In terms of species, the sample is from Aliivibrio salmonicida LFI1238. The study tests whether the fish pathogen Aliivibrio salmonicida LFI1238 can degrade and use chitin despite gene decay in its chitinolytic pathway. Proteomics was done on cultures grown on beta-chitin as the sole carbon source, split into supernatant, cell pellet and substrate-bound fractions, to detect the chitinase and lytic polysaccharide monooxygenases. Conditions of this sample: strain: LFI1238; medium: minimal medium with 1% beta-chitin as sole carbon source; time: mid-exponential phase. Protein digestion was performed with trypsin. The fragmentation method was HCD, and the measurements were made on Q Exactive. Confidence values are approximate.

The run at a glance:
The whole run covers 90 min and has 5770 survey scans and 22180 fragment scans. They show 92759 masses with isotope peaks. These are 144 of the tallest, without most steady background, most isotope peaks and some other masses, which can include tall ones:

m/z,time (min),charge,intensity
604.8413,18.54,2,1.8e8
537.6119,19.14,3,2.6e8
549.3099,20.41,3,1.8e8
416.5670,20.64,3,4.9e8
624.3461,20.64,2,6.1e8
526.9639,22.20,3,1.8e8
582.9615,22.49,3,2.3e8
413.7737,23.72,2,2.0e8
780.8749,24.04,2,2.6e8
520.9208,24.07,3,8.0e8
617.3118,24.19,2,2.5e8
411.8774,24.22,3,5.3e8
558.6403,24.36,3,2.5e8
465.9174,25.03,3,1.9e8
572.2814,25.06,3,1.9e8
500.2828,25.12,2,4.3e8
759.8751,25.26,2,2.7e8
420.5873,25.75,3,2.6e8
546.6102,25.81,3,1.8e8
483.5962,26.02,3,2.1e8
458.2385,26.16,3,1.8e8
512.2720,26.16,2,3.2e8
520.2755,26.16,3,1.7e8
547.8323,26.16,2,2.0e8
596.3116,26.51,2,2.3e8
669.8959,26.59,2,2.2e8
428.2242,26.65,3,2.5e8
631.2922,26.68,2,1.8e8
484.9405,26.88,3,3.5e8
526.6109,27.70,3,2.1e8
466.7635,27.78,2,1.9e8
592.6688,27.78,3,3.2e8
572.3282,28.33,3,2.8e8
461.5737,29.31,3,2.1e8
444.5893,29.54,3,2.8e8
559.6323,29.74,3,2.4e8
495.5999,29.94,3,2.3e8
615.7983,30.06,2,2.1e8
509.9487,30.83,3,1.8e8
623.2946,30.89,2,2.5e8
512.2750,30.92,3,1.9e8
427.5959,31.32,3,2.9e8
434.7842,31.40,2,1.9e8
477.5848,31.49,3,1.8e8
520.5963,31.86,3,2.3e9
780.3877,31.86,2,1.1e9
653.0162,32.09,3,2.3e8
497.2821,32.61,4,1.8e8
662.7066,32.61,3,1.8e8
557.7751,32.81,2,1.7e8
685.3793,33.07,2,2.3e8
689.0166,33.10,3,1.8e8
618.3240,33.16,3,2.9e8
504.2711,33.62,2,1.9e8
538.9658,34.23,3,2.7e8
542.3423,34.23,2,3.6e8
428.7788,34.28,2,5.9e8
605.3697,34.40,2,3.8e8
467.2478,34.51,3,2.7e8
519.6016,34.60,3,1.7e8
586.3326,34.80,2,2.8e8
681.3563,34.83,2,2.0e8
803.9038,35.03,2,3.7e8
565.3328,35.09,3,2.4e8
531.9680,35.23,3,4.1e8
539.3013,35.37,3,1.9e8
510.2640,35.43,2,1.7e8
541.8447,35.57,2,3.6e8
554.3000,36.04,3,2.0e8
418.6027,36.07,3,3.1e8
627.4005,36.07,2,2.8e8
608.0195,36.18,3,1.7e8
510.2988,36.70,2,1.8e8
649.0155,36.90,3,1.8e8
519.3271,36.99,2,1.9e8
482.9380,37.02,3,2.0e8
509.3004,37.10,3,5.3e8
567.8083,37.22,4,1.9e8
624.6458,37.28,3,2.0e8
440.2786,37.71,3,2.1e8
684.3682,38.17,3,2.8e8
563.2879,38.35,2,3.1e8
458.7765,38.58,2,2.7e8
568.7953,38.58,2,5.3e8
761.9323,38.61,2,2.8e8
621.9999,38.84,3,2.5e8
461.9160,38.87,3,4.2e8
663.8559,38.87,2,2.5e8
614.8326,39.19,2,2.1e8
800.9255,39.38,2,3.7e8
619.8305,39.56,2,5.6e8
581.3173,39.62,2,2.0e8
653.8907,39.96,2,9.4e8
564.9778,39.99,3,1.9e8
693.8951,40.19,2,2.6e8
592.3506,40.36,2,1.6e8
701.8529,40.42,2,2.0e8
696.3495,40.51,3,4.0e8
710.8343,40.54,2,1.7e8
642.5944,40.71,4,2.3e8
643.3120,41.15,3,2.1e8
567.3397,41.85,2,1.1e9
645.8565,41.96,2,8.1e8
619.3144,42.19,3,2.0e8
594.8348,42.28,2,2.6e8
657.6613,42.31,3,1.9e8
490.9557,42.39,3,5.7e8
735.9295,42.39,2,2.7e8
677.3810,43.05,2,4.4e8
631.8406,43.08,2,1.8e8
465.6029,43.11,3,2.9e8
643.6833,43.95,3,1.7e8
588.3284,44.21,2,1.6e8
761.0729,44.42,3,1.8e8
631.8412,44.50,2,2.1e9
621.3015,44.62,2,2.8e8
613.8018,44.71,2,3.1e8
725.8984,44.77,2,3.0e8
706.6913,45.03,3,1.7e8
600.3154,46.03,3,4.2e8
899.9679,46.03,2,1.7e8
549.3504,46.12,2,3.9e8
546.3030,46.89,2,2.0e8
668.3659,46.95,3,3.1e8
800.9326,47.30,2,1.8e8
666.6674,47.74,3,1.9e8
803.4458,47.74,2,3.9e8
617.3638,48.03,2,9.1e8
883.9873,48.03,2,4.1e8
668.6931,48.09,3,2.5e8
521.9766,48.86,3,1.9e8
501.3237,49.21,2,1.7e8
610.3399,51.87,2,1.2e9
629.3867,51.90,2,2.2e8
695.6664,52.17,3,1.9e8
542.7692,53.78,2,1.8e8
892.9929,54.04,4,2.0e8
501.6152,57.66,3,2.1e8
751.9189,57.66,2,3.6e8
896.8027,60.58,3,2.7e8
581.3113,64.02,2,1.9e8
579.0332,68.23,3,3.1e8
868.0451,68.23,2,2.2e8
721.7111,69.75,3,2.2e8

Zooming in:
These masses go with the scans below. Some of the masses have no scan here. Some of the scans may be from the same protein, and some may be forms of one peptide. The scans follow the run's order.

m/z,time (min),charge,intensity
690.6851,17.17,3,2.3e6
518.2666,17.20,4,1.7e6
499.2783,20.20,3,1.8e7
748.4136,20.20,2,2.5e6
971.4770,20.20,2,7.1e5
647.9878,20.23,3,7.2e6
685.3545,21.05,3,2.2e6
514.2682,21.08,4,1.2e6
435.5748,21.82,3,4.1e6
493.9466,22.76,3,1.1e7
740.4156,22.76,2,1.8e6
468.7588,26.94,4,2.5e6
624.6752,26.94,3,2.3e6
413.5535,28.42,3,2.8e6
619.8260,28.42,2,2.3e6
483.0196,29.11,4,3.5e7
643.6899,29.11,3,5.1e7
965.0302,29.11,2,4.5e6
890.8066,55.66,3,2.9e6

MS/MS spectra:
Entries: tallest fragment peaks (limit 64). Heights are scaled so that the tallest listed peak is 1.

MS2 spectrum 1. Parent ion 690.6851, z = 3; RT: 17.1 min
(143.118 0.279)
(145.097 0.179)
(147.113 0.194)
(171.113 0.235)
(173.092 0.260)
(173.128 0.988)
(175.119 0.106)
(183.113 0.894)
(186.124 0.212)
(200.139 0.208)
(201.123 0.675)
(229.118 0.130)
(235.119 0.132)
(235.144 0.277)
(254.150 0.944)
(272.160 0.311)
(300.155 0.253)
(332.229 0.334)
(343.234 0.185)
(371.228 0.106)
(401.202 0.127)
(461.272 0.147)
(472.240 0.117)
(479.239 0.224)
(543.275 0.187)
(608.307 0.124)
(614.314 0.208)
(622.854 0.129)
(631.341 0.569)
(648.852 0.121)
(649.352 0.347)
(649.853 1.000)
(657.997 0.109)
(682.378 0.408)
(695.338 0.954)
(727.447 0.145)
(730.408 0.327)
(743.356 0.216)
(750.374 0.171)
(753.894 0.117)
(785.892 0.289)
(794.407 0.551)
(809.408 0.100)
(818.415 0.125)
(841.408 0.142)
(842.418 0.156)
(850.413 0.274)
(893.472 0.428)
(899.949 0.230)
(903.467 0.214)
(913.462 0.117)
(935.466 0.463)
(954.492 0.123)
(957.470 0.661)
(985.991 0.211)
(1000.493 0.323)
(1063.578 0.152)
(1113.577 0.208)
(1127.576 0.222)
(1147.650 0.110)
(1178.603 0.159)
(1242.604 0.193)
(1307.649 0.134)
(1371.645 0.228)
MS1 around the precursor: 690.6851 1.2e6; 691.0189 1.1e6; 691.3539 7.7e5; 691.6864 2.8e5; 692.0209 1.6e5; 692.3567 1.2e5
First choice: VTAVEAKEDGIYVSM(ox)EGKK
ID confidence: firm
From: Dihydrolipoyl dehydrogenase (lpdA, B6ELF5)
What each peak is:
internal AV-CO: 143.118
internal TA-CO: 145.097
y1: 147.113
internal AV: 171.113
internal TA: 173.092
a2: 173.128
b2-H2O: 183.113
internal GK: 186.124
internal AK: 200.139
b2: 201.123
internal VE: 229.118
b3-H2O: 254.150
b3: 272.160
internal AVE: 300.155
y3: 332.229
a4: 343.234
b4: 371.228
internal TAVE: 401.202
y4: 461.272
b9++: 472.240
y8++: 479.239
y5: 608.307
y6-CH4SO: 631.341
b7-NH3: 682.378
y6: 695.338
y7-CH4SO: 730.408
y13++: 750.374
y14-CH4SO++: 753.894
y14++: 785.892
y7: 794.407
y15-CH4SO++: 818.415
y15-H2O++: 841.408
y15++: 850.413
y8-CH4SO: 893.472
y16++: 899.949
y17-CH4SO++: 903.467
y17++: 935.466
y8: 957.470
y18++: 985.991
b10: 1000.493
y10-CH4SO: 1063.578
b11: 1113.577
y10: 1127.576
y11-CH4SO: 1178.603
y11: 1242.604
y12-CH4SO: 1307.649
y12: 1371.645

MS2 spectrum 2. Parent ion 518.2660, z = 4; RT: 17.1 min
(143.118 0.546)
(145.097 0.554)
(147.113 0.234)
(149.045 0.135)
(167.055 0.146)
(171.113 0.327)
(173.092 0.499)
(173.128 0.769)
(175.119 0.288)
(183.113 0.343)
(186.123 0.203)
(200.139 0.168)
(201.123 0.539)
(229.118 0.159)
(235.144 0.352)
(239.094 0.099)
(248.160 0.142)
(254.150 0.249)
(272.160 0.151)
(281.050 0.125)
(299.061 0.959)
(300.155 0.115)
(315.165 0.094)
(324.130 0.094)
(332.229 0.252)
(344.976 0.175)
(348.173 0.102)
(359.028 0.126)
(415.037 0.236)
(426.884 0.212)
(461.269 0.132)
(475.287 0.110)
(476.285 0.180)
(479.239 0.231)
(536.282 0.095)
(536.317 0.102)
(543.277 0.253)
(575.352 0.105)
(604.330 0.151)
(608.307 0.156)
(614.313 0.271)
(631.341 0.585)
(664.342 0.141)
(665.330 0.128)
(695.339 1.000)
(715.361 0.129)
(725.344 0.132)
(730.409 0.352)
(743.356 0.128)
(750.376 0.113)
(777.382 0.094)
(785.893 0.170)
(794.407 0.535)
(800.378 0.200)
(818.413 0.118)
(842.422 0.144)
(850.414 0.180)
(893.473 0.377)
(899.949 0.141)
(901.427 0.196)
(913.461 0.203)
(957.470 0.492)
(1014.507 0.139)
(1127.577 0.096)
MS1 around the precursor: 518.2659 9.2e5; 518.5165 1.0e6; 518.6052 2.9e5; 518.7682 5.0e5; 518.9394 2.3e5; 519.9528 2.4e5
The same neutral mass as scan 1, at another charge and at about the same time. Recurring here: that scan's y7, y8, y8++, y10, y13++, y14++, y15++ and y16++.
First choice: VTAVEAKEDGIYVSM(ox)EGKK
ID confidence: firm
From: Dihydrolipoyl dehydrogenase (lpdA, B6ELF5)
What each peak is:
y1: 147.113
a2: 173.128
b2-H2O: 183.113
b2: 201.123
b3-H2O: 254.150
b3: 272.160
internal AVE: 300.155
internal EGK: 315.165
y3: 332.229
y6++: 348.173
y4: 461.269
y8++: 479.239
y5: 608.307
y6-CH4SO: 631.341
y6: 695.339
y7-CH4SO: 730.409
y13++: 750.376
y7-NH3: 777.382
y14++: 785.893
y7: 794.407
y15-CH4SO++: 818.413
y15++: 850.414
y8-CH4SO: 893.473
y16++: 899.949
y8: 957.470
y10: 1127.577

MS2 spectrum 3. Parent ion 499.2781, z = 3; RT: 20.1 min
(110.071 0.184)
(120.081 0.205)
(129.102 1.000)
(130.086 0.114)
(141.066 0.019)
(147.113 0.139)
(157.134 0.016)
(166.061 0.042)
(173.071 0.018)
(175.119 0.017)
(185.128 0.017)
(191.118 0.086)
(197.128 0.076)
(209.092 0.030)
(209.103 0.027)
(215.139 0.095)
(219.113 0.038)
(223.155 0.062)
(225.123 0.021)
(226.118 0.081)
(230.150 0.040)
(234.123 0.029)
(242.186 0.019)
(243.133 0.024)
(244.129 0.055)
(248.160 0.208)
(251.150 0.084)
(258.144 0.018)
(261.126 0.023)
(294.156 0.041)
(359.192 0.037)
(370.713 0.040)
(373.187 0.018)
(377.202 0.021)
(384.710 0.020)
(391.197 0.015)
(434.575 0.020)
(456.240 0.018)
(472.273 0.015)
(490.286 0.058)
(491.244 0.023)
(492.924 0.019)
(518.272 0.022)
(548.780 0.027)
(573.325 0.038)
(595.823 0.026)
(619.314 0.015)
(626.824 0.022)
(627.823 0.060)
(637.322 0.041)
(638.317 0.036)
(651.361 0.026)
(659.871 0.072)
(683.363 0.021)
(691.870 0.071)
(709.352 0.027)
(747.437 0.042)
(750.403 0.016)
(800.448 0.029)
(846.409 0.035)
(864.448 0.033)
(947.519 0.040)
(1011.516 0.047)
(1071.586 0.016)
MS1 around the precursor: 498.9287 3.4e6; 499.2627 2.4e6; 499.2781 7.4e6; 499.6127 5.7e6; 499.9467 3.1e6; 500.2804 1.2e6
First choice: IKDKFNLM(ox)LETK
ID confidence: firm
From: Dihydrolipoyl dehydrogenase (lpdA, B6ELF5)
What each peak is:
Imm-F: 120.081
y1-H2O: 129.102
y1-NH3: 130.086
y1: 147.113
y2-H2O: 230.150
b2: 242.186
y2: 248.160
y3-H2O: 359.192
y3: 377.202
internal DKF: 391.197
y4-H2O: 472.273
y4: 490.286
y5-CH4SO: 573.325
y10-CH4SO++: 595.823
y5-H2O: 619.314
y10++: 627.823
y5: 637.322
y11-CH4SO++: 659.871
y11-NH3++: 683.363
y11++: 691.870
y6: 750.403
y7-CH4SO: 800.448
y7: 864.448
y8-CH4SO: 947.519
y8: 1011.516
Probable second peptide in the scan: ELGVHIHAFSQEK [z=3] - b2 243.133, y4 491.244, y5 638.317, y6 709.352, y7 846.409

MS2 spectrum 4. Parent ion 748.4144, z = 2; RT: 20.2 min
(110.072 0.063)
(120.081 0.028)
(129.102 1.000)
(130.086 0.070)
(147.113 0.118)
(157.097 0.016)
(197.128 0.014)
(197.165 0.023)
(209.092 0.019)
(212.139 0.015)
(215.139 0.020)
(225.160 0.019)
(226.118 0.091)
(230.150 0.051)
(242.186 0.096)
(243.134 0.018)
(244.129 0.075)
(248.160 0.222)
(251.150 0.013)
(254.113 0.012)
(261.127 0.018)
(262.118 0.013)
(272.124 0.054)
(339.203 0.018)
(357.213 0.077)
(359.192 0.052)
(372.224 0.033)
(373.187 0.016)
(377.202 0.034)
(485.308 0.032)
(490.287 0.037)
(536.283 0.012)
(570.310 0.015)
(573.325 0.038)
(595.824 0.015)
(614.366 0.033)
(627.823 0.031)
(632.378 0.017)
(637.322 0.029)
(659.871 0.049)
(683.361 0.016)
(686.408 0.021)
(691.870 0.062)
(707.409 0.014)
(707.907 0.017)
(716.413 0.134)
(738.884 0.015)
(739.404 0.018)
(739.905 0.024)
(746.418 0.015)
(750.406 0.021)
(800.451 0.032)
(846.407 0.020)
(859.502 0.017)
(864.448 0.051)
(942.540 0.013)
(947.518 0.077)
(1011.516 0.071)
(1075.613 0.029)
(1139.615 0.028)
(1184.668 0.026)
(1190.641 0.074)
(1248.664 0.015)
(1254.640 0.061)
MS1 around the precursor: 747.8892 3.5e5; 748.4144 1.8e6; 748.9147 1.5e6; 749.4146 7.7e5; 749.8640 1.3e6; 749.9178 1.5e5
The same neutral mass as scan 3, at another charge and at about the same time. Shared peaks include scan 3's y3, y4, y5, y6, y7, y8, y10++ and y11++.
First choice: IKDKFNLM(ox)LETK
ID confidence: firm
From: Dihydrolipoyl dehydrogenase (lpdA, B6ELF5)
What each peak is:
Imm-F: 120.081
y1-H2O: 129.102
y1-NH3: 130.086
y1: 147.113
b2-NH3: 225.160
y2-H2O: 230.150
b2: 242.186
y2: 248.160
b3-H2O: 339.203
b3: 357.213
y3-H2O: 359.192
internal KDK: 372.224
y3: 377.202
b4: 485.308
y4: 490.287
y9++: 570.310
y5-CH4SO: 573.325
y10-CH4SO++: 595.824
b5-H2O: 614.366
y10++: 627.823
b5: 632.378
y5: 637.322
y11-CH4SO++: 659.871
y11-NH3++: 683.361
y6-CH4SO: 686.408
y11++: 691.870
parent-CH4SO++: 716.413
parent-H2O++: 739.404
parent-NH3++: 739.905
b6: 746.418
y6: 750.406
y7-CH4SO: 800.451
b7: 859.502
y7: 864.448
b8-CH4SO: 942.540
y8-CH4SO: 947.518
y8: 1011.516
y9-CH4SO: 1075.613
y9: 1139.615
b10-CH4SO: 1184.668
y10-CH4SO: 1190.641
b10: 1248.664
y10: 1254.640

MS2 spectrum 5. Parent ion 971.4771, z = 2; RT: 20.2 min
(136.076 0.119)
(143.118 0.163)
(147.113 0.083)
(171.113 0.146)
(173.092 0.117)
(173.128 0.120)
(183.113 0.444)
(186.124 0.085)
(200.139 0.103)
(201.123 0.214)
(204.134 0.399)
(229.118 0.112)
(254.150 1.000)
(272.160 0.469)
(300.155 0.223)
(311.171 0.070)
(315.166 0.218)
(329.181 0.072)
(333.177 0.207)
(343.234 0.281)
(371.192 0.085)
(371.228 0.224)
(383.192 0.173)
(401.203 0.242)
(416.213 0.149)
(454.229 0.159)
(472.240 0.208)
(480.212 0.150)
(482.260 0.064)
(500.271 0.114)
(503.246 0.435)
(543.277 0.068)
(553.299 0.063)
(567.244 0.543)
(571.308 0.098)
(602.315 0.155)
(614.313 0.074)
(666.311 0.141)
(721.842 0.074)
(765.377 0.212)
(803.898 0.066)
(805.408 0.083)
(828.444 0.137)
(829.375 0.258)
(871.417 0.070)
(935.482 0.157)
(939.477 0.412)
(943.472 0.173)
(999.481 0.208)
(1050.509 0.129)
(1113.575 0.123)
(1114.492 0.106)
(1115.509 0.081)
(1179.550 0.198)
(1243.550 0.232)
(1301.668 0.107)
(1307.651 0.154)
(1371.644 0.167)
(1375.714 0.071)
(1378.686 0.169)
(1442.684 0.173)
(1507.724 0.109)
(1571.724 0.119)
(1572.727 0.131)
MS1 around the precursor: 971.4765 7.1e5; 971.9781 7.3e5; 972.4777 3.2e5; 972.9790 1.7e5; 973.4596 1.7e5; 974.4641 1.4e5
Relative to scan 1, this peptide measures about 128.09 Da lighter. Recurring here: that scan's b2, b3, b4, b9++, b11 and y1. Shifted by that mass: that scan's y3 to 204.134 (y2 here), y4 to 333.177 (y3 here), y5 to 480.212 (y4 here), y6 to 567.244 (y5 here), y7 to 666.311 (y6 here).
First choice: VTAVEAKEDGIYVSM(ox)EGK
ID confidence: firm
From: Dihydrolipoyl dehydrogenase (lpdA, B6ELF5)
What each peak is:
Imm-Y: 136.076
internal AV-CO: 143.118
y1: 147.113
internal AV: 171.113
internal TA: 173.092
a2: 173.128
b2-H2O: 183.113
y2-H2O: 186.124
internal AK: 200.139
b2: 201.123
y2: 204.134
internal VE: 229.118
b3-H2O: 254.150
b3: 272.160
internal AVE: 300.155
internal EAK-H2O: 311.171
y3-H2O: 315.166
internal EAK: 329.181
y3: 333.177
a4: 343.234
internal AVEA: 371.192
b4: 371.228
internal TAVE: 401.203
y4-CH4SO: 416.213
b9++: 472.240
y4: 480.212
b5-H2O: 482.260
b5: 500.271
y5-CH4SO: 503.246
b6-H2O: 553.299
y5: 567.244
b6: 571.308
y6-CH4SO: 602.315
y6: 666.311
y13++: 721.842
y7-CH4SO: 765.377
b8: 828.444
y7: 829.375
y16++: 871.417
y9-CH4SO: 935.482
parent-CH4SO++: 939.477
b9: 943.472
y9: 999.481
y10-CH4SO: 1050.509
b11: 1113.575
y11-CH4SO: 1179.550
y11: 1243.550
y12-CH4SO: 1307.651
y12: 1371.644
b13: 1375.714
y13-CH4SO: 1378.686
y13: 1442.684
y14-CH4SO: 1507.724
y14: 1571.724
y14 isotope: 1572.727

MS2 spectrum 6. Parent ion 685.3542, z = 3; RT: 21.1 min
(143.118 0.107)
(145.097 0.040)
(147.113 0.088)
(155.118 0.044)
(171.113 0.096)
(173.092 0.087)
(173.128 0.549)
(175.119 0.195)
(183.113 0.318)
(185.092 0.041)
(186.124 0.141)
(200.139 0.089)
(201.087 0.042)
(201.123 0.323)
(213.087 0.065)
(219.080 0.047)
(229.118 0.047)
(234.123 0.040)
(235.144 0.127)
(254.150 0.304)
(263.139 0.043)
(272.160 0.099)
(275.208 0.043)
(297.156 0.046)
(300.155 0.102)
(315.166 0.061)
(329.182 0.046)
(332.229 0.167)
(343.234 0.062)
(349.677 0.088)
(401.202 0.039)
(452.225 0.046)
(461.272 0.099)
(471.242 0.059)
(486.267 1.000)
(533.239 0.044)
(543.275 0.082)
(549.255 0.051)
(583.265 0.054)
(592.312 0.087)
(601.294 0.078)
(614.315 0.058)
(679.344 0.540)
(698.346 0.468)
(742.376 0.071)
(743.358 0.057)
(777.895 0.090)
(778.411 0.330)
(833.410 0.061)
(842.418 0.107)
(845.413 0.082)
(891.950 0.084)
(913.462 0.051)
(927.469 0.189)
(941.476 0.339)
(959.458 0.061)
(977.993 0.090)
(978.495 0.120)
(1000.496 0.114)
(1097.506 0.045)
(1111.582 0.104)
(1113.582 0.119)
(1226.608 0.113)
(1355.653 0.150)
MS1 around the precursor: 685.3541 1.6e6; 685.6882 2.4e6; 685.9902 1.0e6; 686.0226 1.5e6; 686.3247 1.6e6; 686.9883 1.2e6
Compared with scan 1, the neutral mass is about 15.99 Da lighter. The peaks in common include that scan's b2, b3, b10, b11, y1, y3 and y4. Moved by the same mass, divided by the ion's charge: that scan's y5 to 592.312, y6 to 679.344, y7 to 778.411, y8 to 941.476, y8++ to 471.242.
First choice: VTAVEAKEDGIYVSMEGKK
ID confidence: firm
From: Dihydrolipoyl dehydrogenase (lpdA, B6ELF5)
What each peak is:
internal AV-CO: 143.118
internal TA-CO: 145.097
y1: 147.113
internal AV: 171.113
internal TA: 173.092
a2: 173.128
b2-H2O: 183.113
internal GK: 186.124
internal AK: 200.139
internal EA: 201.087
b2: 201.123
internal SM: 219.080
internal VE: 229.118
internal YV-CO: 235.144
b3-H2O: 254.150
internal YV: 263.139
b3: 272.160
y2: 275.208
internal AVE: 300.155
internal EAK: 329.182
y3: 332.229
internal TAVE: 401.202
y4: 461.272
y8++: 471.242
y5: 592.312
y6: 679.344
y13++: 742.376
y14++: 777.895
y7: 778.411
y15-H2O++: 833.410
y15++: 842.418
y16++: 891.950
y17++: 927.469
y8: 941.476
y18++: 977.993
y18++ isotope: 978.495
b10: 1000.496
y10: 1111.582
b11: 1113.582
y11: 1226.608
y12: 1355.653
Probable second peptide in the scan: TVNHMKDEAANFPDPVDR [z=3] - y1 175.119, b3 315.166, b4 452.225, y4 486.267, b5 583.265, y5 601.294, y6 698.346, y7 845.413, y8 959.458, b10 1097.506

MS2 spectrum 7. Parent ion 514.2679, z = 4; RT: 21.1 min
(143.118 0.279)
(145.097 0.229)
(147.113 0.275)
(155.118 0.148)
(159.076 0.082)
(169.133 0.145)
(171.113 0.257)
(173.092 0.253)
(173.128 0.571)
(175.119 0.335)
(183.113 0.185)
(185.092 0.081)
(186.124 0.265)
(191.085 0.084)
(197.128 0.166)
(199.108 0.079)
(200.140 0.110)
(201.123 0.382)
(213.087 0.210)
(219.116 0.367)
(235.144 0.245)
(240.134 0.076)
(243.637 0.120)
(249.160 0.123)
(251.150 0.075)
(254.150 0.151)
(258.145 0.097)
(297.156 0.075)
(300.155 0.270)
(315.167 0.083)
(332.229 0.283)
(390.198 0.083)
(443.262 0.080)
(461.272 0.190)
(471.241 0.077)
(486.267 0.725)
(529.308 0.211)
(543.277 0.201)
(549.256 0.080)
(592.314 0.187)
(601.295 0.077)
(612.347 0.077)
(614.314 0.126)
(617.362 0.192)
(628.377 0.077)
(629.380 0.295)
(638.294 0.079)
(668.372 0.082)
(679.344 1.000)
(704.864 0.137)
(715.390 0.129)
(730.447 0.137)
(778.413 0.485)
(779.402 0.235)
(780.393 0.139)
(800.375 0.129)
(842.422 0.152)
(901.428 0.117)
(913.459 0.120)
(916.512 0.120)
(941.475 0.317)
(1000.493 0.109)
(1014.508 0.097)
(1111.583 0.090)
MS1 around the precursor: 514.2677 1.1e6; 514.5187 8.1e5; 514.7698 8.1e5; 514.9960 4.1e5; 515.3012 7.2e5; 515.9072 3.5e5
Same neutral mass as scan 6, at another charge and at about the same time. Recurring here: scan 6's y4, y5, y6, y7, y8, y8++, y10 and y15++.
First choice: VTAVEAKEDGIYVSMEGKK
ID confidence: firm
From: Dihydrolipoyl dehydrogenase (lpdA, B6ELF5)
What each peak is:
y1: 147.113
a2: 173.128
b2-H2O: 183.113
b2: 201.123
b3-H2O: 254.150
internal EGK-H2O: 297.156
internal AVE: 300.155
internal EGK: 315.167
y3: 332.229
y4-H2O: 443.262
y4: 461.272
y8++: 471.241
y5: 592.314
y6: 679.344
y7: 778.413
y15++: 842.422
y8: 941.475
b10: 1000.493
y10: 1111.583

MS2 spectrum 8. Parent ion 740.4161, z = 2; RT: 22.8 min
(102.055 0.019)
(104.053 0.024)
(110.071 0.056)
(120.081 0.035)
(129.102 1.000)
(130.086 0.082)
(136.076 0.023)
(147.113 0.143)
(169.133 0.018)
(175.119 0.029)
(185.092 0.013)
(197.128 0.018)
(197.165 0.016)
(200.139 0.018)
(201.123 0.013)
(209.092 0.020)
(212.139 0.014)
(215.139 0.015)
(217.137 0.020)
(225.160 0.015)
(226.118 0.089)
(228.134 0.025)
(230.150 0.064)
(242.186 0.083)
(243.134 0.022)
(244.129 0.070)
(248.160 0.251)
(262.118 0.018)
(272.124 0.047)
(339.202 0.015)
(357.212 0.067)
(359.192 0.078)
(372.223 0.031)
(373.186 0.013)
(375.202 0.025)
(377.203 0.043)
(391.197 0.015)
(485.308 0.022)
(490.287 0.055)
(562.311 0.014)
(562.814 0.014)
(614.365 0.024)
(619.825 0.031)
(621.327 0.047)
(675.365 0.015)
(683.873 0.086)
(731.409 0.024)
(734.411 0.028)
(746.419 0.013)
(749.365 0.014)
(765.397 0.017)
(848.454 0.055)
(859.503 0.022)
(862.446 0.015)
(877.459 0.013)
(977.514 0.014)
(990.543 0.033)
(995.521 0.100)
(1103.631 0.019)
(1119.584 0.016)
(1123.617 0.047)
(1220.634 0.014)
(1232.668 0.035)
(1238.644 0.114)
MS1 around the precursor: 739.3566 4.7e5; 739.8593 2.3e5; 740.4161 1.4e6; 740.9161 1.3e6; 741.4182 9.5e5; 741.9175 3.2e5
Relative to scan 3, the neutral mass is about 15.99 Da lighter. The peaks in common include that scan's b2, y1, y2, y3 and y4. Moved by the same mass, divided by the ion's charge: scan 3's y5 to 621.327, y6 to 734.411, y7 to 848.454, y8 to 995.521, y10++ to 619.825.
First choice: IKDKFNLMLETK
ID confidence: firm
From: Dihydrolipoyl dehydrogenase (lpdA, B6ELF5)
What each peak is:
Imm-E: 102.055
Imm-M: 104.053
Imm-F: 120.081
y1-H2O: 129.102
y1-NH3: 130.086
y1: 147.113
internal NL-CO: 200.139
internal LE-CO: 215.139
b2-NH3: 225.160
internal NL: 228.134
y2-H2O: 230.150
b2: 242.186
internal LE: 243.134
internal KD: 244.129
y2: 248.160
internal FN: 262.118
b3-H2O: 339.202
b3: 357.212
y3-H2O: 359.192
internal KDK: 372.223
internal FNL: 375.202
y3: 377.203
internal DKF: 391.197
b4: 485.308
y4: 490.287
y9++: 562.311
y9++ isotope: 562.814
b5-H2O: 614.365
y10++: 619.825
y5: 621.327
y11-NH3++: 675.365
y11++: 683.873
parent-H2O++: 731.409
y6: 734.411
b6: 746.419
y7: 848.454
b7: 859.503
y8-H2O: 977.514
b8: 990.543
y8: 995.521
b9: 1103.631
y9: 1123.617
y10-H2O: 1220.634
b10: 1232.668
y10: 1238.644

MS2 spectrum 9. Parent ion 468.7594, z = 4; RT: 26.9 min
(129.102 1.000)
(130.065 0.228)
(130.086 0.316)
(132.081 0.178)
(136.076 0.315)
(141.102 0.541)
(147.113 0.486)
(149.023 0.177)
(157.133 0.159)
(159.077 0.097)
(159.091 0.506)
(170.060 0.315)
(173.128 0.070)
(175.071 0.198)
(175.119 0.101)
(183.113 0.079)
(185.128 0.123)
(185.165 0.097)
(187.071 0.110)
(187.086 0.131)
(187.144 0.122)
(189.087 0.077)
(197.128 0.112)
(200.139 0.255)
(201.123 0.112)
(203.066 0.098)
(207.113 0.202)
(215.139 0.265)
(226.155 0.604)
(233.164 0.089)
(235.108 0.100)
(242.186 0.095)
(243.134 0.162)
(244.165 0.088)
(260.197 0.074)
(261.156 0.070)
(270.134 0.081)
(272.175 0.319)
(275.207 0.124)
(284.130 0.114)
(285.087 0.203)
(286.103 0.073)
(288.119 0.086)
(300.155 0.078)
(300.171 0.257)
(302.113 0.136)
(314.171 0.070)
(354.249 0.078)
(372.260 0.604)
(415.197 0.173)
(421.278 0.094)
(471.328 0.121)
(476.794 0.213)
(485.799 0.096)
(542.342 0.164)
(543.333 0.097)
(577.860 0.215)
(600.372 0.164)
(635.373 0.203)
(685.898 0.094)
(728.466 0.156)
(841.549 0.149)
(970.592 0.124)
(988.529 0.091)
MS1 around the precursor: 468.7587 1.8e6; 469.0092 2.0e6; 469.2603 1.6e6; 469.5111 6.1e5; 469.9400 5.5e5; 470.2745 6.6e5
First choice: IWDSTDALELKEVPKK
ID confidence: firm
From: Dihydrolipoyl dehydrogenase (lpdA, B6ELF5)
What each peak is:
y1-H2O: 129.102
y1-NH3: 130.086
y1: 147.113
Imm-W: 159.091
a2: 272.175
y2: 275.207
internal TDA: 288.119
internal DAL: 300.155
b2: 300.171
internal ALE: 314.171
y3-H2O: 354.249
y3: 372.260
b3: 415.197
y7++: 421.278
y4: 471.328
y8-H2O++: 476.794
y8++: 485.799
y9++: 542.342
y10++: 577.860
y5: 600.372
y11++: 635.373
y12++: 685.898
y6: 728.466
y7: 841.549
y8: 970.592

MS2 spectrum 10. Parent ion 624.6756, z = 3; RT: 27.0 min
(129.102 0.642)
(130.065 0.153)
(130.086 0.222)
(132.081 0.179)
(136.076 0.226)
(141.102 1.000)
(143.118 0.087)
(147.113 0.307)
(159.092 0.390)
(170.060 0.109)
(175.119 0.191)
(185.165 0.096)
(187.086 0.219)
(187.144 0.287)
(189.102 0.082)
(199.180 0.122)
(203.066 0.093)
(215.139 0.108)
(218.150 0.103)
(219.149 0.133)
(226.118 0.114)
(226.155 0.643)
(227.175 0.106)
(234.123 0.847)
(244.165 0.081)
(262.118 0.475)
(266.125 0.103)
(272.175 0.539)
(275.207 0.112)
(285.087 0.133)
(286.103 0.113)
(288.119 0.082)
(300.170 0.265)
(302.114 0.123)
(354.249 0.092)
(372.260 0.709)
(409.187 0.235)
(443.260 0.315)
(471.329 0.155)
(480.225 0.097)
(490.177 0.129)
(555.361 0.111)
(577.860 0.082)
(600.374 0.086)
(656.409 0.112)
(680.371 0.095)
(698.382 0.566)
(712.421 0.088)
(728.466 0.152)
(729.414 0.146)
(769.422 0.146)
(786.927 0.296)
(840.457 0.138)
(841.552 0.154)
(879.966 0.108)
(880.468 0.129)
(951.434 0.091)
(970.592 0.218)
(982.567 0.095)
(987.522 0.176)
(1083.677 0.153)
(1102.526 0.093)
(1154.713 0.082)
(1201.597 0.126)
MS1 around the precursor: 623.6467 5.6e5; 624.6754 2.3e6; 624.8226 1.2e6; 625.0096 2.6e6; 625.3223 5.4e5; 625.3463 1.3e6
Same neutral mass as scan 9, in a different charge state and at about the same time. Recurring here: scan 9's y2, y3, y4, y5, y6, y7, y8 and y10++.
First choice: IWDSTDALELKEVPKK
ID confidence: firm
From: Dihydrolipoyl dehydrogenase (lpdA, B6ELF5)
What each peak is:
y1-H2O: 129.102
y1-NH3: 130.086
y1: 147.113
Imm-W: 159.092
a2: 272.175
y2: 275.207
internal TDA: 288.119
b2: 300.170
y3-H2O: 354.249
y3: 372.260
y4: 471.329
y10++: 577.860
y5: 600.374
y6: 728.466
y13++: 729.414
y14++: 786.927
y7: 841.552
y15++: 879.966
y15++ isotope: 880.468
y8: 970.592
y9: 1083.677
y10: 1154.713

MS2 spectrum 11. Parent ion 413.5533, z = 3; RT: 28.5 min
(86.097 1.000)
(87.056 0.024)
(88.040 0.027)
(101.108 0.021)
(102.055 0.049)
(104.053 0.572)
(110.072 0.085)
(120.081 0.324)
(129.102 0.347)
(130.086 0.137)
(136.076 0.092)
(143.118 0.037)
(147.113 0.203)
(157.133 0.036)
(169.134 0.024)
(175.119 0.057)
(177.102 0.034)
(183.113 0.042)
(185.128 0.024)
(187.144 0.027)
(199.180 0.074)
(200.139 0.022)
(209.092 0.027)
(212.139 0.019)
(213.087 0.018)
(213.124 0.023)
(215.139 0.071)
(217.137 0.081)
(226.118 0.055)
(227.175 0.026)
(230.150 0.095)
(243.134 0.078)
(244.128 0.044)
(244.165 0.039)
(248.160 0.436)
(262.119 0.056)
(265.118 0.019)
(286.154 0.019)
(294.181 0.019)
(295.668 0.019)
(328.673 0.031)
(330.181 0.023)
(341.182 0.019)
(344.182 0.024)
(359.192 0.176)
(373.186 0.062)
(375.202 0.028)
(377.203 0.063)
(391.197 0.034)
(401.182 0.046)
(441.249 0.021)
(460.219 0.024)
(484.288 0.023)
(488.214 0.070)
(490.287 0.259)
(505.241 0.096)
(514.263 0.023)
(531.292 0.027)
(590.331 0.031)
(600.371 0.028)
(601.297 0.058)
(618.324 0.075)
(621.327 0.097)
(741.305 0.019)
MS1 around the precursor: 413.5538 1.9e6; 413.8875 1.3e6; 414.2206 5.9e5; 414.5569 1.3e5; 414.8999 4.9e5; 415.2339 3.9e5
Compared with scan 8, the neutral mass is about 241.18 Da lighter. Shared peaks include that scan's y1, y2, y3, y4 and y5. Moved by the same mass: scan 8's b4 to 244.128 (b2 here), b6 to 505.241 (b4 here), b7 to 618.324 (b5 here).
First choice: DKFNLMLETK
ID confidence: firm
From: Dihydrolipoyl dehydrogenase (lpdA, B6ELF5)
What each peak is:
Imm-L/I: 86.097
Imm-N: 87.056
a1: 88.040
Imm-K: 101.108
Imm-E: 102.055
Imm-M: 104.053
Imm-F: 120.081
y1-H2O: 129.102
y1-NH3: 130.086
y1: 147.113
internal LE-CO: 215.139
b2-H2O: 226.118
y2-H2O: 230.150
internal LE: 243.134
b2: 244.128
y2: 248.160
internal FN: 262.119
internal LET: 344.182
y3-H2O: 359.192
b3-H2O: 373.186
internal FNL: 375.202
y3: 377.203
b3: 391.197
b4-NH3: 488.214
y4: 490.287
b4: 505.241
a5: 590.331
b5-NH3: 601.297
b5: 618.324
y5: 621.327

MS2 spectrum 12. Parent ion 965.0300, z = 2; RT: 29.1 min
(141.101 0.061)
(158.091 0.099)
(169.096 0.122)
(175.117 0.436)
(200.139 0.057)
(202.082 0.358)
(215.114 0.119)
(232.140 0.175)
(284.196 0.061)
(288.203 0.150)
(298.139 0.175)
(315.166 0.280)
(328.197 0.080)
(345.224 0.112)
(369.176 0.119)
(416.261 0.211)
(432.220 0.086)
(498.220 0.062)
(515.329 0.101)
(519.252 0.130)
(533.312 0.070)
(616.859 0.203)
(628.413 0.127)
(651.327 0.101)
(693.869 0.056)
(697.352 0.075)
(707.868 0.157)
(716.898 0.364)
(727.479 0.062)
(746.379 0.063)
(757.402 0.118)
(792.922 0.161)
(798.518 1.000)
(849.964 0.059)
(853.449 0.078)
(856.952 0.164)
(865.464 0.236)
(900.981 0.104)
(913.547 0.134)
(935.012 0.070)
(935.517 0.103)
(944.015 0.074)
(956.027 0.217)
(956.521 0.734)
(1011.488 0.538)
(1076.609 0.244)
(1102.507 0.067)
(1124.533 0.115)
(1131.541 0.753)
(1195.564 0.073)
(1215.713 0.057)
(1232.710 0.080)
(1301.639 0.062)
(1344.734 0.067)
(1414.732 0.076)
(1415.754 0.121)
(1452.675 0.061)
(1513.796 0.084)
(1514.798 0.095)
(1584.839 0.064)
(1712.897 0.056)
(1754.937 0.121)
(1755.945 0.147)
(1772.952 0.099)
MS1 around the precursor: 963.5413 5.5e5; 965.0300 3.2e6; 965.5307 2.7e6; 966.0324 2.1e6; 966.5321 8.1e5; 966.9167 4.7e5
First choice: KAPAEAERYDAVLVAIGR
ID confidence: firm
From: Dihydrolipoyl dehydrogenase (lpdA, B6ELF5)
What each peak is:
internal AP-CO: 141.101
y1-NH3: 158.091
internal AP: 169.096
y1: 175.117
b2: 200.139
y2-NH3: 215.114
y2: 232.140
internal AVL: 284.196
internal PAE: 298.139
y3-NH3: 328.197
y3: 345.224
internal APAE: 369.176
y4: 416.261
internal PAEAE: 498.220
y5: 515.329
y11++: 616.859
y6: 628.413
b12++: 651.327
b7: 697.352
b13++: 707.868
y13++: 716.898
y7: 727.479
b14++: 757.402
b15++: 792.922
y8: 798.518
b8: 853.449
y16-NH3++: 856.952
y16++: 865.464
y17++: 900.981
y9: 913.547
parent-H2O++: 956.027
parent-NH3++: 956.521
y10: 1076.609
b10: 1131.541
y11: 1232.710
b12: 1301.639
y12-NH3: 1344.734
b13: 1414.732
y13-NH3: 1415.754
b14: 1513.796
b14 isotope: 1514.798
b15: 1584.839
y16-NH3: 1712.897
b17: 1754.937
b17 isotope: 1755.945

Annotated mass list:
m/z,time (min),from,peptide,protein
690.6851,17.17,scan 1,VTAVEAKEDGIYVSM(ox)EGKK,lpdA
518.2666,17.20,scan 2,VTAVEAKEDGIYVSM(ox)EGKK,lpdA
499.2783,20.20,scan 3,IKDKFNLM(ox)LETK,lpdA
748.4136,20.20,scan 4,IKDKFNLM(ox)LETK,lpdA
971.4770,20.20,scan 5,VTAVEAKEDGIYVSM(ox)EGK,lpdA
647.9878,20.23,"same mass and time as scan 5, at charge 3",VTAVEAKEDGIYVSM(ox)EGK,lpdA
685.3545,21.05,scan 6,VTAVEAKEDGIYVSMEGKK,lpdA
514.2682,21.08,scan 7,VTAVEAKEDGIYVSMEGKK,lpdA
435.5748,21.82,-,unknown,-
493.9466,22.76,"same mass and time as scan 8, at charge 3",IKDKFNLMLETK,lpdA
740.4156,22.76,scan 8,IKDKFNLMLETK,lpdA
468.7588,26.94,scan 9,IWDSTDALELKEVPKK,lpdA
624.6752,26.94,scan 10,IWDSTDALELKEVPKK,lpdA
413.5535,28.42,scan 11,DKFNLMLETK,lpdA
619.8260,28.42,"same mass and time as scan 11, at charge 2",DKFNLMLETK,lpdA
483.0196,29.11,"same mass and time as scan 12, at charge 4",KAPAEAERYDAVLVAIGR,lpdA
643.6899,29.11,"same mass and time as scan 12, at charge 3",KAPAEAERYDAVLVAIGR,lpdA
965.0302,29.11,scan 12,KAPAEAERYDAVLVAIGR,lpdA
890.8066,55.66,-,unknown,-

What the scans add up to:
- Scans 1, 2, 3, 4, 5, 6, 7, 8, 9, 10, 11 and 12: 6 peptides of Dihydrolipoyl dehydrogenase (lpdA, B6ELF5). These scans cover residues 162-177 and 226-273 of its 475 residues.